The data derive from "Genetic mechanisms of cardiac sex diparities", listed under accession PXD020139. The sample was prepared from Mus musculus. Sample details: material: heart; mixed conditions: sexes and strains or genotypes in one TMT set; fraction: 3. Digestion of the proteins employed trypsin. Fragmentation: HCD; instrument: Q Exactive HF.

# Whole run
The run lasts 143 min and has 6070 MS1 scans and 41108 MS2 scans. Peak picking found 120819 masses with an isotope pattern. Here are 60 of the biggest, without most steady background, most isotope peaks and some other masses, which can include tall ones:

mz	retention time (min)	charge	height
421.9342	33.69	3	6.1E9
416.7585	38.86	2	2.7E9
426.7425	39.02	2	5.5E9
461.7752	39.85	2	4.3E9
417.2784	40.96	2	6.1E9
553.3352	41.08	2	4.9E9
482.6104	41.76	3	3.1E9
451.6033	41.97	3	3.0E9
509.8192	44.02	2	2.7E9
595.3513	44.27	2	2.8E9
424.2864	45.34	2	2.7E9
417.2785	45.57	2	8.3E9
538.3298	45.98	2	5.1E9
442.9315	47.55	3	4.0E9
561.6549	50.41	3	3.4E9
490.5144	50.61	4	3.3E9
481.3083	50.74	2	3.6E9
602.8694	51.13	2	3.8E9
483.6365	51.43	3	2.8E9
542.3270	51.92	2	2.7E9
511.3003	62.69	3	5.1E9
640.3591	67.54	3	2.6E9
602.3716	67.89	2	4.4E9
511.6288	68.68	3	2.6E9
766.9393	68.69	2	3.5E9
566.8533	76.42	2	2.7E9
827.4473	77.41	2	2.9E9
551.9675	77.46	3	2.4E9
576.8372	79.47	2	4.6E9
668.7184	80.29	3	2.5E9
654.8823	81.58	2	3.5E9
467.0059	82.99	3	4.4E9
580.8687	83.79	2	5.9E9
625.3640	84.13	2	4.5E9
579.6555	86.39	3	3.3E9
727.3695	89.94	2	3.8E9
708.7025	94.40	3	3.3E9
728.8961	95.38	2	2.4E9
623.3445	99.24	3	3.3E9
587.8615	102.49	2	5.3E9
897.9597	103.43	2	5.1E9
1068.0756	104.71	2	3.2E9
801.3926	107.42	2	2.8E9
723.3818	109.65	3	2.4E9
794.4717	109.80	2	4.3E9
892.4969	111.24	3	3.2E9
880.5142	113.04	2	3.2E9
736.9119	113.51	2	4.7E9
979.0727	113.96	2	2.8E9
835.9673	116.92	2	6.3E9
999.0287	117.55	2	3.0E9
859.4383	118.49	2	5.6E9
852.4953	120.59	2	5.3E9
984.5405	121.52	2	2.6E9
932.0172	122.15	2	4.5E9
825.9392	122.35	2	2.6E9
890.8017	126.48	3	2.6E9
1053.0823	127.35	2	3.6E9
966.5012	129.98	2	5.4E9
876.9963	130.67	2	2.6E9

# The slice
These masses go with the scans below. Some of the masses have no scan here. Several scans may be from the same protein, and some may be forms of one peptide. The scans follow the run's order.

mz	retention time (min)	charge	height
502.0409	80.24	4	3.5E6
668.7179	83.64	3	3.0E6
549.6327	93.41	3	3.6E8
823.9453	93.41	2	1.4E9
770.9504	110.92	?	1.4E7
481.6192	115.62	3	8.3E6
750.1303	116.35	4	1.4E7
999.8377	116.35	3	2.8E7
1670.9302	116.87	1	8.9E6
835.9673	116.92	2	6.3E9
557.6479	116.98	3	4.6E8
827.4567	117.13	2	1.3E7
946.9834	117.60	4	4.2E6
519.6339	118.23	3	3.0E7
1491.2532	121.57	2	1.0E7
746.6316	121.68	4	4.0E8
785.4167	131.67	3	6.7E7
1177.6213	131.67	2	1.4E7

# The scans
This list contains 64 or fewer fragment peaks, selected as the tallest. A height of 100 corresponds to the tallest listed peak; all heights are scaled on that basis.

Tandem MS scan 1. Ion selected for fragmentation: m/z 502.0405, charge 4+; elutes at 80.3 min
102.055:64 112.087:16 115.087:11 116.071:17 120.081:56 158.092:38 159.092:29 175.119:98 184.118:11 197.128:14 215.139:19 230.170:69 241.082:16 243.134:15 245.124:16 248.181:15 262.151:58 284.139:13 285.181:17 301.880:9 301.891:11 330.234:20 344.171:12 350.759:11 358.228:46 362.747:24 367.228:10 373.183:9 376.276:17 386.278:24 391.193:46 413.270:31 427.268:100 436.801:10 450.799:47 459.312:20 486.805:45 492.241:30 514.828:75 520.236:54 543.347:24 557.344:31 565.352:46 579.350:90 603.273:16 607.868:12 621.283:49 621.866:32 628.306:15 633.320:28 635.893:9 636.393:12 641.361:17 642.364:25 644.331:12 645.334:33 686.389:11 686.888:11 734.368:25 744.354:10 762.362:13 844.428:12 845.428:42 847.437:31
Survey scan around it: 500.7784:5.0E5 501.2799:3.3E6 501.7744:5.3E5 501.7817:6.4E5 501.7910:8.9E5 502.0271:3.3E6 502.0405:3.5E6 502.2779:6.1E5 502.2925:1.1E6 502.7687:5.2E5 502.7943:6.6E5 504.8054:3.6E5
Annotation: 102.055 imm E, 112.087 imm R-NH3, 158.092 y1-NH3, 175.119 y1, 230.170 tag ion, 350.759 b2++, 373.183 y3-H2O, 386.278 b3++, 391.193 y3, 450.799 b4++, 492.241 y4, 514.828 b5++, 579.350 b6++, 603.273 y5-H2O, 621.283 y5, 635.893 b7++, 636.393 b7++ isotope, 734.368 y6
Candidate sequences:
  (tmt)-K(tmt)LAEQELIETSER via the M+1 peak (0.98)

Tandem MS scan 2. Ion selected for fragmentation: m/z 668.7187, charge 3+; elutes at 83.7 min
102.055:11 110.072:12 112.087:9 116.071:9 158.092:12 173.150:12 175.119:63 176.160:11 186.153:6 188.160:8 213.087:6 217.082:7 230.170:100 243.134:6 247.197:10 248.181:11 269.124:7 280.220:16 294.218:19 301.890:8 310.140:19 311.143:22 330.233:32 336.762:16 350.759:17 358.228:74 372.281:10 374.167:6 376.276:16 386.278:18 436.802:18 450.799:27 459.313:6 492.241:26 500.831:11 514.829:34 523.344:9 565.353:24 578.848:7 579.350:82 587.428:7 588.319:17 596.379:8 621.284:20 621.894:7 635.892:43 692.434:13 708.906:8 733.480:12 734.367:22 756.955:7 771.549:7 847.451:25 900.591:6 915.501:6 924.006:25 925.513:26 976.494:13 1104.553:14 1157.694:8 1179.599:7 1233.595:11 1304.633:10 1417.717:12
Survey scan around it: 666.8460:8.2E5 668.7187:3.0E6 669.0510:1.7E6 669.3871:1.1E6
Annotation: 102.055 imm E, 112.087 imm R-NH3, 158.092 y1-NH3, 175.119 y1, 217.082 int SE, 230.170 tag ion, 243.134 int EL, 294.218 b1++, 311.143 y5++, 350.759 b2++, 374.167 y3-NH3, 386.278 b3++, 450.799 b4++, 492.241 y4, 514.829 b5++, 579.350 b6++, 587.428 b1, 621.284 y5, 635.892 b7++, 692.434 b8++, 734.367 y6, 756.955 b9++, 771.549 b3, 847.451 y7, 900.591 b4, 976.494 y8, 1104.553 y9, 1157.694 b6, 1233.595 y10, 1304.633 y11, 1417.717 y12
Candidate sequences:
  (tmt)-K(tmt)LAEQELIETSER (0.99)

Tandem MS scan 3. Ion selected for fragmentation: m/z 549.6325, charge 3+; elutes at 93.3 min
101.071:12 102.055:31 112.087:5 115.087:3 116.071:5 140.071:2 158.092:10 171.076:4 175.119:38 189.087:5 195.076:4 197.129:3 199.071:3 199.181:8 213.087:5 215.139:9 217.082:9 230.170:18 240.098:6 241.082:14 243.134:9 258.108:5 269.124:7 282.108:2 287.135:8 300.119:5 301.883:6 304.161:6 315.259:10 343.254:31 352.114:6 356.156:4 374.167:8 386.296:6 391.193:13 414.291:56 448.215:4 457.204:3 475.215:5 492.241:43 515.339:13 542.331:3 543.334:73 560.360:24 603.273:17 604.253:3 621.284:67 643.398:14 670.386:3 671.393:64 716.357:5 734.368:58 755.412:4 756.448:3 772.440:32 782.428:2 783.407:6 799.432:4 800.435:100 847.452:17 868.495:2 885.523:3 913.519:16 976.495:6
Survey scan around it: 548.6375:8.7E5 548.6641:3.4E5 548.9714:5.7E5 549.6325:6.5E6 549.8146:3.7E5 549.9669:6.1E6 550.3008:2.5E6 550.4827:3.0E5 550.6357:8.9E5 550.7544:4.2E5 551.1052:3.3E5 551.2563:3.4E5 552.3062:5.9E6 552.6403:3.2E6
Against scan 2, the neutral mass is about 357.26 Da lighter. The peaks in common include scan 2's y1, y4, y5, y6, y7 and y8. Moved by the same mass: scan 2's b3 to 414.291 (b2 here), b4 to 543.334 (b3 here), b6 to 800.435 (b5 here).
Annotation: 101.071 imm Q, 102.055 imm E, 112.087 imm R-NH3, 158.092 y1-NH3, 171.076 int TS-H2O, 175.119 y1, 189.087 int TS, 199.071 int SE-H2O, 215.139 int EL-CO, 217.082 int SE, 230.170 tag ion, 240.098 int EQ-H2O, 243.134 int EL, 258.108 int EQ, 287.135 y2-NH3, 304.161 y2, 315.259 a1, 343.254 b1, 374.167 y3-NH3, 386.296 a2, 391.193 y3, 414.291 b2, 475.215 y4-NH3, 492.241 y4, 515.339 a3, 543.334 b3, 603.273 y5-H2O, 604.253 y5-NH3, 621.284 y5, 643.398 a4, 671.393 b4, 716.357 y6-H2O, 734.368 y6, 772.440 a5, 782.428 b5-H2O, 783.407 b5-NH3, 800.435 b5, 847.452 y7, 885.523 a6, 913.519 b6, 976.495 y8
Candidate sequences:
  (tmt)-LAEQELIETSER (0.99)

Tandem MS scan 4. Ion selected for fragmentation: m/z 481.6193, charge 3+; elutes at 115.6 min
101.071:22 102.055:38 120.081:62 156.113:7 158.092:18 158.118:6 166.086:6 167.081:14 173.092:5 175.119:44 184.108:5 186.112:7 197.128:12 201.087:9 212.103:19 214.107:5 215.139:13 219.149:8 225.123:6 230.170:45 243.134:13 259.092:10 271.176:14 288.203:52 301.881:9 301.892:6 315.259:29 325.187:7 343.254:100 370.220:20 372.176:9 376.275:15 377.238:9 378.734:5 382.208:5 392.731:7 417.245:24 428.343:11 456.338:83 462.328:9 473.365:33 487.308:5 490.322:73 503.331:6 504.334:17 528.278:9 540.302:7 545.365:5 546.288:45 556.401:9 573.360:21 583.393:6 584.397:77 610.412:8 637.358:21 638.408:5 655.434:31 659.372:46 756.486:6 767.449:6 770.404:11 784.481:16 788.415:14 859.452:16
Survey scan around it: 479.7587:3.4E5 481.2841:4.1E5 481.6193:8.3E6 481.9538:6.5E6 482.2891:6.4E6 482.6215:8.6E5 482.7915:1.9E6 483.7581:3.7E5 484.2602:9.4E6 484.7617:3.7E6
Annotation: 101.071 imm Q, 102.055 imm E, 158.092 y1-NH3, 173.092 int AE-CO, 175.119 y1, 201.087 int AE, 215.139 int EI-CO, 225.123 int EI-H2O, 230.170 tag ion, 243.134 int EI, 259.092 int EE, 271.176 y2-NH3, 288.203 y2, 315.259 a1, 343.254 b1, 372.176 int EIE, 417.245 y3, 428.343 a2, 456.338 b2, 528.278 y4-H2O, 546.288 y4, 556.401 a3, 584.397 b3, 638.408 b4-NH3, 655.434 b4, 659.372 y5, 756.486 a5, 767.449 b5-NH3, 770.404 y6-H2O, 784.481 b5, 788.415 y6, 859.452 y7
Candidate sequences:
  (tmt)-LLQAEIEELR (0.50)
  (tmt)-LLQAELEELR (0.50)
These differ only by I and L, which have the same mass.

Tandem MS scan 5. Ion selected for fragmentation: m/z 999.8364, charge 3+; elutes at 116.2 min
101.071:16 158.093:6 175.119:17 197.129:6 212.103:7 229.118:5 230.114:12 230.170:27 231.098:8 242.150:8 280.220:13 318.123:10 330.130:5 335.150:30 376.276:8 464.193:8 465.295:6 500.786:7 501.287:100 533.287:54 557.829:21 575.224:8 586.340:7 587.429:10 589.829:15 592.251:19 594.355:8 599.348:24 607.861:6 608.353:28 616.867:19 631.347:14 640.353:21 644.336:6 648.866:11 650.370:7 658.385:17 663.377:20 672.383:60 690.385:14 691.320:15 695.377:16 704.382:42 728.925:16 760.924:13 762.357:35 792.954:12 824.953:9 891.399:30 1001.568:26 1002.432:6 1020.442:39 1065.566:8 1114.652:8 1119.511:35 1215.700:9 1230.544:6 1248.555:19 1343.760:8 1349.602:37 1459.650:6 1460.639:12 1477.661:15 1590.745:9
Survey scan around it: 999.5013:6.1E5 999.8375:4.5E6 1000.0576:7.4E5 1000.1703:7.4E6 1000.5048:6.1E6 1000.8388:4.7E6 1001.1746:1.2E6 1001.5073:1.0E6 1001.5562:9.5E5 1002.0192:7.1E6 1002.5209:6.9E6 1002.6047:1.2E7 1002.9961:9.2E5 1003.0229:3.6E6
Annotation: 101.071 imm Q, 158.093 y1-NH3, 175.119 y1, 212.103 int TQ-H2O, 229.118 int DL, 230.114 int TQ, 230.170 tag ion, 231.098 int TE, 242.150 int QL, 318.123 y2-NH3, 330.130 int EEA, 335.150 y2, 464.193 y3, 533.287 b5++, 575.224 y4-NH3, 587.429 b1, 589.829 b6++, 592.251 y4, 631.347 b7-H2O++, 640.353 b7++, 691.320 y5, 695.377 b8-H2O++, 704.382 b8++, 760.924 b9++, 762.357 y6, 824.953 b10++, 891.399 y7, 1001.568 b5-CH4SO, 1002.432 y8-H2O, 1020.442 y8, 1065.566 b5, 1114.652 b6-CH4SO, 1119.511 y9, 1215.700 b7-CH4SO, 1230.544 y10-H2O, 1248.555 y10, 1343.760 b8-CH4SO, 1349.602 y11, 1459.650 y12-H2O, 1460.639 y12-NH3, 1477.661 y12, 1590.745 y13
Candidate sequences:
  (tmt)-K(tmt)M(ox)ESDLTQLQTEVEEAVQEC(cam)R (0.99)

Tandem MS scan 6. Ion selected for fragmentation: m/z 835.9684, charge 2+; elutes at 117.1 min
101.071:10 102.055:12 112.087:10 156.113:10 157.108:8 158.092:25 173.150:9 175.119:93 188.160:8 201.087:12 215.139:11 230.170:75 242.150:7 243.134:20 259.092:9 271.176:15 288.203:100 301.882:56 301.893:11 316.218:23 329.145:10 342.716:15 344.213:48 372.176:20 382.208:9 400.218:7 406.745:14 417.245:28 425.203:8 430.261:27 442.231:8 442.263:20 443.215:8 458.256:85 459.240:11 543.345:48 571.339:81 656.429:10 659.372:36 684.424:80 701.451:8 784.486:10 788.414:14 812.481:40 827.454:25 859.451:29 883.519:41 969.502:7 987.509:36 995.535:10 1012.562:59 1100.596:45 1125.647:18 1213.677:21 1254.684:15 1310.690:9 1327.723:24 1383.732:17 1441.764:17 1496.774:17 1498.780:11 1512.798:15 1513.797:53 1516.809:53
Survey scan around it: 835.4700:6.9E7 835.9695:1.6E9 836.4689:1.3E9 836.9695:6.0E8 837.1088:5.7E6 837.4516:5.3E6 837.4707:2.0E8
Annotation: 101.071 imm Q, 102.055 imm E, 112.087 imm R-NH3, 157.108 y1-H2O, 158.092 y1-NH3, 175.119 y1, 201.087 int AE, 215.139 int EL-CO, 230.170 tag ion, 242.150 int LQ, 243.134 int EL, 259.092 int EE, 271.176 y2-NH3, 288.203 y2, 316.218 a1, 329.145 int QAE, 344.213 b1, 372.176 int ELE, 400.218 y3-NH3, 417.245 y3, 430.261 a2, 442.231 int LQAE, 443.215 int AELE, 458.256 b2, 543.345 a3, 571.339 b3, 656.429 a4, 659.372 y5, 684.424 b4, 784.486 a5, 788.414 y6, 812.481 b5, 827.454 p-NH3++, 859.451 y7, 883.519 b6, 969.502 y8-H2O, 987.509 y8, 995.535 b7-NH3, 1012.562 b7, 1100.596 y9, 1125.647 b8, 1213.677 y10, 1254.684 b9, 1310.690 y11-NH3, 1327.723 y11, 1383.732 b10
Candidate sequences:
  (tmt)-NNLLQAELEELR (0.99)

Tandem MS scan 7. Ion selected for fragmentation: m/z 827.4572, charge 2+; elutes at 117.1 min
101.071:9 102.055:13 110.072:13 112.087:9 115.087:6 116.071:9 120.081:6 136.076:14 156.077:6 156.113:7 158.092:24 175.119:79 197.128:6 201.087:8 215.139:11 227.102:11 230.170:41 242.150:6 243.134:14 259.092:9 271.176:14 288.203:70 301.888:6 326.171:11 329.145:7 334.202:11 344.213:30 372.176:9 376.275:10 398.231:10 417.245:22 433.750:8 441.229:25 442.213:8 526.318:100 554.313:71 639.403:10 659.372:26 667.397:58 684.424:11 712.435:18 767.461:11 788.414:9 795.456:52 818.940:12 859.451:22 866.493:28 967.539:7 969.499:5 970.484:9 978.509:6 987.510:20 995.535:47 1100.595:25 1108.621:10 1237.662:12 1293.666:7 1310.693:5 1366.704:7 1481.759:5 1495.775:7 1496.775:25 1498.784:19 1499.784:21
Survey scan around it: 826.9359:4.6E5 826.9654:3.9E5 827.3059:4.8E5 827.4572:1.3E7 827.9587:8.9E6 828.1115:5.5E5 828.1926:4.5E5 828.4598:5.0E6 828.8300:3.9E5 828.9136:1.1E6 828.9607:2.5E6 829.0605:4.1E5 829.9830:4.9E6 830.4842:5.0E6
Compared with scan 6, this peptide measures about 17.02 Da lighter. The peaks in common include that scan's y1, y2, y3, y5, y6, y7, y8 and y9. Shifted by that mass: scan 6's b2 to 441.229, b3 to 554.313, b4 to 667.397, b5 to 795.456, b6 to 866.493.
Annotation: 101.071 imm Q, 102.055 imm E, 112.087 imm R-NH3, 158.092 y1-NH3, 175.119 y1, 201.087 int AE, 215.139 int EL-CO, 230.170 tag ion, 242.150 int LQ, 243.134 int EL, 259.092 int EE, 271.176 y2-NH3, 288.203 y2, 329.145 int QAE, 344.213 b1, 372.176 int ELE, 417.245 y3, 441.229 b2, 526.318 a3, 554.313 b3, 639.403 a4, 659.372 y5, 667.397 b4, 767.461 a5, 788.414 y6, 795.456 b5, 818.940 p-NH3++, 859.451 y7, 866.493 b6, 967.539 a7, 969.499 y8-H2O, 970.484 y8-NH3, 978.509 b7-NH3, 987.510 y8, 995.535 b7, 1100.595 y9, 1108.621 b8, 1237.662 b9, 1293.666 y11-NH3, 1310.693 y11, 1366.704 b10
Candidate sequences:
  (tmt)-NN(-nh3)LLQAELEELR (0.75)

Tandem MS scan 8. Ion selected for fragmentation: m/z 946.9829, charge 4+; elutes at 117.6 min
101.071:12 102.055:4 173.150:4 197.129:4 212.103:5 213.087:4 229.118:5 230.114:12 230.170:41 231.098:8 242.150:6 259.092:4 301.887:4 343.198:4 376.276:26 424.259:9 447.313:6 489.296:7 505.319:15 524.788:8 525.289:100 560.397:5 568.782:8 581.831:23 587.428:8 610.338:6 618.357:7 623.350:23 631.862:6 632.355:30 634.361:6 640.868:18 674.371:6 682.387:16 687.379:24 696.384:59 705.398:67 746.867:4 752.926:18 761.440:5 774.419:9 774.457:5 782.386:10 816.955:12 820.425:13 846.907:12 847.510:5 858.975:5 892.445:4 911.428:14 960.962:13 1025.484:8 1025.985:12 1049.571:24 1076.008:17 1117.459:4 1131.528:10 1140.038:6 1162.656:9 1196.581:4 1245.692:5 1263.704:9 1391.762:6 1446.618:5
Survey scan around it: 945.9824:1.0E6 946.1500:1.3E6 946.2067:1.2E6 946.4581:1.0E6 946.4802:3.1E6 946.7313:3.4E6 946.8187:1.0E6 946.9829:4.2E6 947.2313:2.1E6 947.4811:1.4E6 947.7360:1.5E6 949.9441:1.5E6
Annotation: 101.071 imm Q, 102.055 imm E, 212.103 int TQ-H2O, 213.087 int TE-H2O, 229.118 int DL, 230.114 int TQ, 230.170 tag ion, 231.098 int TE, 242.150 int QL, 259.092 int EE, 343.198 int LTQ, 376.276 y1, 424.259 b3++, 505.319 y2, 525.289 b5++, 568.782 y7++, 581.831 b6++, 587.428 b1, 623.350 b7-H2O++, 632.355 b7++, 634.361 y3, 696.384 b8++, 705.398 y4, 746.867 y10++, 752.926 b9++, 782.386 y11++, 816.955 b10++, 820.425 y5, 846.907 y12++, 847.510 b3, 911.428 y13++, 960.962 y14++, 1025.484 y15++, 1025.985 y15++ isotope, 1049.571 b5, 1076.008 y16++, 1131.528 y17-NH3++, 1140.038 y17++, 1162.656 b6, 1196.581 y18++, 1245.692 b7-H2O, 1263.704 b7, 1391.762 b8
Candidate sequences:
  (tmt)-K(tmt)MESDLTQLQTEVEEAVQEC(cam)RN(deam)AEEK(tmt) via the M+2 peak (0.90)

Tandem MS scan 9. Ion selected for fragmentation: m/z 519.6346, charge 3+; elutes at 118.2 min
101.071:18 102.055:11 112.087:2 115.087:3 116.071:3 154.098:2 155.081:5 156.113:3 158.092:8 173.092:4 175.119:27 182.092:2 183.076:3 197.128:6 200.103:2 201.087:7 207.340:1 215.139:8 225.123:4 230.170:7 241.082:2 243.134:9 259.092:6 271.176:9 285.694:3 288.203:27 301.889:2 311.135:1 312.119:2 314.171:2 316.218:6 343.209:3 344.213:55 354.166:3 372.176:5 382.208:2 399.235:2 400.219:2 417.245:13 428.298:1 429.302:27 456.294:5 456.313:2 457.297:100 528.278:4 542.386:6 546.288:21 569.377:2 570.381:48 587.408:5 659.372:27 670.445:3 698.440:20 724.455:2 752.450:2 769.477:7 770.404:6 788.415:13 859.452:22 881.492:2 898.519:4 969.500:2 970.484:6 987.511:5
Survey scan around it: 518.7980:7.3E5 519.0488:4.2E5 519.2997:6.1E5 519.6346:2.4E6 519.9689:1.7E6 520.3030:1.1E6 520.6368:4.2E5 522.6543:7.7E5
Annotation: 101.071 imm Q, 102.055 imm E, 112.087 imm R-NH3, 158.092 y1-NH3, 173.092 int AE-CO, 175.119 y1, 183.076 int AE-H2O, 200.103 int QA, 201.087 int AE, 215.139 int EI-CO, 225.123 int EI-H2O, 230.170 tag ion, 241.082 int EE-H2O, 243.134 int EI, 259.092 int EE, 271.176 y2-NH3, 288.203 y2, 314.171 int AEI, 316.218 a1, 344.213 b1, 354.166 int EIE-H2O, 372.176 int EIE, 399.235 y3-H2O, 400.219 y3-NH3, 417.245 y3, 429.302 a2, 457.297 b2, 528.278 y4-H2O, 542.386 a3, 546.288 y4, 570.381 b3, 659.372 y5, 670.445 a4, 698.440 b4, 752.450 b5-NH3, 769.477 b5, 770.404 y6-H2O, 788.415 y6, 859.452 y7, 881.492 b6-NH3, 898.519 b6, 969.500 y8-H2O, 970.484 y8-NH3, 987.511 y8
Candidate sequences:
  (tmt)-NLLQAEIEELR (0.50)
  (tmt)-NLLQAELEELR (0.50)
These differ only by I and L, which have the same mass.

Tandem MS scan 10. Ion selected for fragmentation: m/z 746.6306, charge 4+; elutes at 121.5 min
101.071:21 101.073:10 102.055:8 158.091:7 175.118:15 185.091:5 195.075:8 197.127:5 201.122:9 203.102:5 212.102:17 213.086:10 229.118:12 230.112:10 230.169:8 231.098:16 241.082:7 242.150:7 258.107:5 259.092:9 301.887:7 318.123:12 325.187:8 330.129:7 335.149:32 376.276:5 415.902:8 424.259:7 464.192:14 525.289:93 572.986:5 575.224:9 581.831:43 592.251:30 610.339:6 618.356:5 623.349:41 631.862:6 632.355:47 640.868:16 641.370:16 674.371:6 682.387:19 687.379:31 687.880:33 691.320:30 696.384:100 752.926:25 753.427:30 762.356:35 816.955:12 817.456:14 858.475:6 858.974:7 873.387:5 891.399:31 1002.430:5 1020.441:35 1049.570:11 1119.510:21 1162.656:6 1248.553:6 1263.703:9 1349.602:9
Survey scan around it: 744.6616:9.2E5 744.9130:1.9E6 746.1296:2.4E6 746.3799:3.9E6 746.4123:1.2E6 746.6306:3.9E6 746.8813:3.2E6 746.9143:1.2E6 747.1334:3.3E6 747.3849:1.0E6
Annotation: 101.071 imm Q, 102.055 imm E, 158.091 y1-NH3, 175.118 y1, 201.122 int DL-CO, 203.102 int TE-CO, 212.102 int TQ-H2O, 213.086 int TE-H2O, 229.118 int DL, 230.112 int TQ, 230.169 tag ion, 231.098 int TE, 241.082 int EE-H2O, 242.150 int QL, 258.107 int QE, 259.092 int EE, 318.123 y2-NH3, 330.129 int EEA, 335.149 y2, 424.259 b3++, 464.192 y3, 525.289 b5++, 575.224 y4-NH3, 581.831 b6++, 592.251 y4, 623.349 b7-H2O++, 632.355 b7++, 687.379 b8-H2O++, 687.880 b8-H2O++ isotope, 691.320 y5, 696.384 b8++, 752.926 b9++, 753.427 b9++ isotope, 762.356 y6, 816.955 b10++, 817.456 b10++ isotope, 858.475 b11-H2O++, 858.974 b11-NH3++, 873.387 y7-H2O, 891.399 y7, 1002.430 y8-H2O, 1020.441 y8, 1049.570 b5, 1119.510 y9, 1162.656 b6, 1248.553 y10, 1263.703 b7, 1349.602 y11
Candidate sequences:
  (tmt)-K(tmt)MESDLTQLQTEVEEAVQEC(cam)R via the M+2 peak (0.99)

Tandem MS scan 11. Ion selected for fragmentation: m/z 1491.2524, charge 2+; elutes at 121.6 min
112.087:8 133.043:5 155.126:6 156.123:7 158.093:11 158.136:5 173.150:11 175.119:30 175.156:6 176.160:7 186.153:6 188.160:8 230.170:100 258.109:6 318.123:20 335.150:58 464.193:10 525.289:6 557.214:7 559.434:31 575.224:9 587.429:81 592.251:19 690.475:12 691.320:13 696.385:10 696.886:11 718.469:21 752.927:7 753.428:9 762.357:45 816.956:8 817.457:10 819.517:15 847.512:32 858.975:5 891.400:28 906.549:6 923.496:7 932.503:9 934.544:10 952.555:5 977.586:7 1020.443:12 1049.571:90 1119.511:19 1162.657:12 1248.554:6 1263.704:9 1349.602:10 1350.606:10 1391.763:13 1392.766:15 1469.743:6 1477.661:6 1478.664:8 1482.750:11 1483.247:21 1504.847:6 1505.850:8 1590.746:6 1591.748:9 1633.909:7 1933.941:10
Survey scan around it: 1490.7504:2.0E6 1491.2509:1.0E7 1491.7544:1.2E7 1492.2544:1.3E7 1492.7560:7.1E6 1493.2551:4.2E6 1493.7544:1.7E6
Against scan 5, this peptide measures about 16.00 Da lighter. The peaks in common include scan 5's y6, y7, y8, y9, y10, y11, y12 and y13. Moved by the same mass, divided by the ion's charge: that scan's b5 to 1049.571, b10++ to 816.956.
Annotation: 112.087 imm R-NH3, 133.043 imm C(cam), 158.093 y1-NH3, 175.119 y1, 230.170 tag ion, 258.109 int QE, 318.123 y2-NH3, 335.150 y2, 464.193 y3, 559.434 a1, 575.224 y4-NH3, 587.429 b1, 592.251 y4, 690.475 a2, 691.320 y5, 718.469 b2, 762.357 y6, 816.956 b10++, 817.457 b10++ isotope, 819.517 a3, 847.512 b3, 891.400 y7, 906.549 a4, 923.496 b12-NH3++, 934.544 b4, 1020.443 y8, 1049.571 b5, 1119.511 y9, 1162.657 b6, 1248.554 y10, 1263.704 b7, 1349.602 y11, 1350.606 y11 isotope, 1391.763 b8, 1392.766 b8 isotope, 1477.661 y12, 1478.664 y12 isotope, 1482.750 p-NH3++, 1483.247 p-NH3++ isotope, 1504.847 b9, 1505.850 b9 isotope, 1590.746 y13, 1591.748 y13 isotope
Candidate sequences:
  (tmt)-K(tmt)MESDLTQLQTEVEEAVQEC(cam)R (0.99)

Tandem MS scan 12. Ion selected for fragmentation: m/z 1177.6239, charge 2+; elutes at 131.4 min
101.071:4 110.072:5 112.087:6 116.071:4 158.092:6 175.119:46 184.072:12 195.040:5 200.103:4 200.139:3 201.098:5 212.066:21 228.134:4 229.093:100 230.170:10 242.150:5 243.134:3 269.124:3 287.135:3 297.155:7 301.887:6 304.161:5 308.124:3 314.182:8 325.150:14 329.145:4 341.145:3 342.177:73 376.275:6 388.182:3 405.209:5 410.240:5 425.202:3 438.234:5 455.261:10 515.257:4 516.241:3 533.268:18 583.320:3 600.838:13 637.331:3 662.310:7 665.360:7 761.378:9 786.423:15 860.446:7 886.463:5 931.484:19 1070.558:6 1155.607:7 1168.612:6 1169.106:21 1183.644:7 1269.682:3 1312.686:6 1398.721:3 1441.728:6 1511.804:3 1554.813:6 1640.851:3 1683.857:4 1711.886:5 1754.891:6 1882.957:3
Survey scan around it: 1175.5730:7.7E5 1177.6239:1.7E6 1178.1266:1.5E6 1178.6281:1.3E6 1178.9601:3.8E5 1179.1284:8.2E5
Annotation: 101.071 imm Q, 112.087 imm R-NH3, 158.092 y1-NH3, 175.119 y1, 200.103 int QA, 200.139 int NL-CO, 201.098 a2, 212.066 b2-NH3, 228.134 int NL, 229.093 b2, 242.150 int LQ, 243.134 int EL, 287.135 y2-NH3, 304.161 y2, 314.182 a3, 325.150 b3-NH3, 329.145 int QAE, 342.177 b3, 388.182 y3-NH3, 405.209 y3, 438.234 b4-NH3, 455.261 b4, 515.257 y4-H2O, 516.241 y4-NH3, 533.268 y4, 583.320 b5, 600.838 y10++, 637.331 b6-NH3, 662.310 y5, 665.360 y11++, 761.378 y6, 786.423 y13++, 860.446 y7, 886.463 y15++, 931.484 y8, 1070.558 y9-NH3, 1168.612 p-H2O++, 1169.106 p-NH3++, 1183.644 y10-NH3, 1312.686 y11-NH3, 1441.728 y12-NH3, 1554.813 y13-NH3, 1683.857 y14-NH3, 1754.891 y15-NH3, 1882.957 y16-NH3
Candidate sequences:
  NNLLQAELEELRAVVEQTER (0.99)

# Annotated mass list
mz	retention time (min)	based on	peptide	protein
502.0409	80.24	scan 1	(tmt)-K(tmt)LAEQELIETSER via the M+1 peak	Myh6 (or a close relative)
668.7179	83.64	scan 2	(tmt)-K(tmt)LAEQELIETSER	Myh6 (or a close relative)
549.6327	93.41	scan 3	(tmt)-LAEQELIETSER	Myh6 (or a close relative)
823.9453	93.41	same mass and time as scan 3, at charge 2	(tmt)-LAEQELIETSER	Myh6 (or a close relative)
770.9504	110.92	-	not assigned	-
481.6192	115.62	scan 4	(tmt)-LLQAEIEELR (I or L uncertain)	Myh6 (or a close relative)
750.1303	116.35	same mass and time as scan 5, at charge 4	(tmt)-K(tmt)M(ox)ESDLTQLQTEVEEAVQEC(cam)R	Myh6
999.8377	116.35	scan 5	(tmt)-K(tmt)M(ox)ESDLTQLQTEVEEAVQEC(cam)R	Myh6
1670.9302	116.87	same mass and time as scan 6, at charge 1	(tmt)-NNLLQAELEELR	Myh6 (or a close relative)
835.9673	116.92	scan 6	(tmt)-NNLLQAELEELR	Myh6 (or a close relative)
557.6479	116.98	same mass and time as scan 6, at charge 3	(tmt)-NNLLQAELEELR	Myh6 (or a close relative)
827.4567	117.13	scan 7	(tmt)-NN(-nh3)LLQAELEELR (uncertain)	Myh6 (or a close relative), if the peptide is right
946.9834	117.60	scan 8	(tmt)-K(tmt)MESDLTQLQTEVEEAVQEC(cam)RN(deam)AEEK(tmt) via the M+2 peak	Myh6
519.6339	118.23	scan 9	(tmt)-NLLQAEIEELR (I or L uncertain)	Myh6 (or a close relative)
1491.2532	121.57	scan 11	(tmt)-K(tmt)MESDLTQLQTEVEEAVQEC(cam)R	Myh6
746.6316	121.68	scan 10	(tmt)-K(tmt)MESDLTQLQTEVEEAVQEC(cam)R via the M+2 peak	Myh6
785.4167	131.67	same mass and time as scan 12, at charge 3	NNLLQAELEELRAVVEQTER	Myh6 (or a close relative)
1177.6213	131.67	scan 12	NNLLQAELEELRAVVEQTER	Myh6 (or a close relative)

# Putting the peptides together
- Scans 1, 2, 3, 4, 5, 6, 8, 9, 10, 11 and 12: 8 peptides of Myosin-6 (Myh6, Q02566). These scans cover residues 1680-1699, 1702-1714 and 1731-1756 of its 1938 residues. 6 of the peptides could also come from a close relative. Scan 7 may belong here too.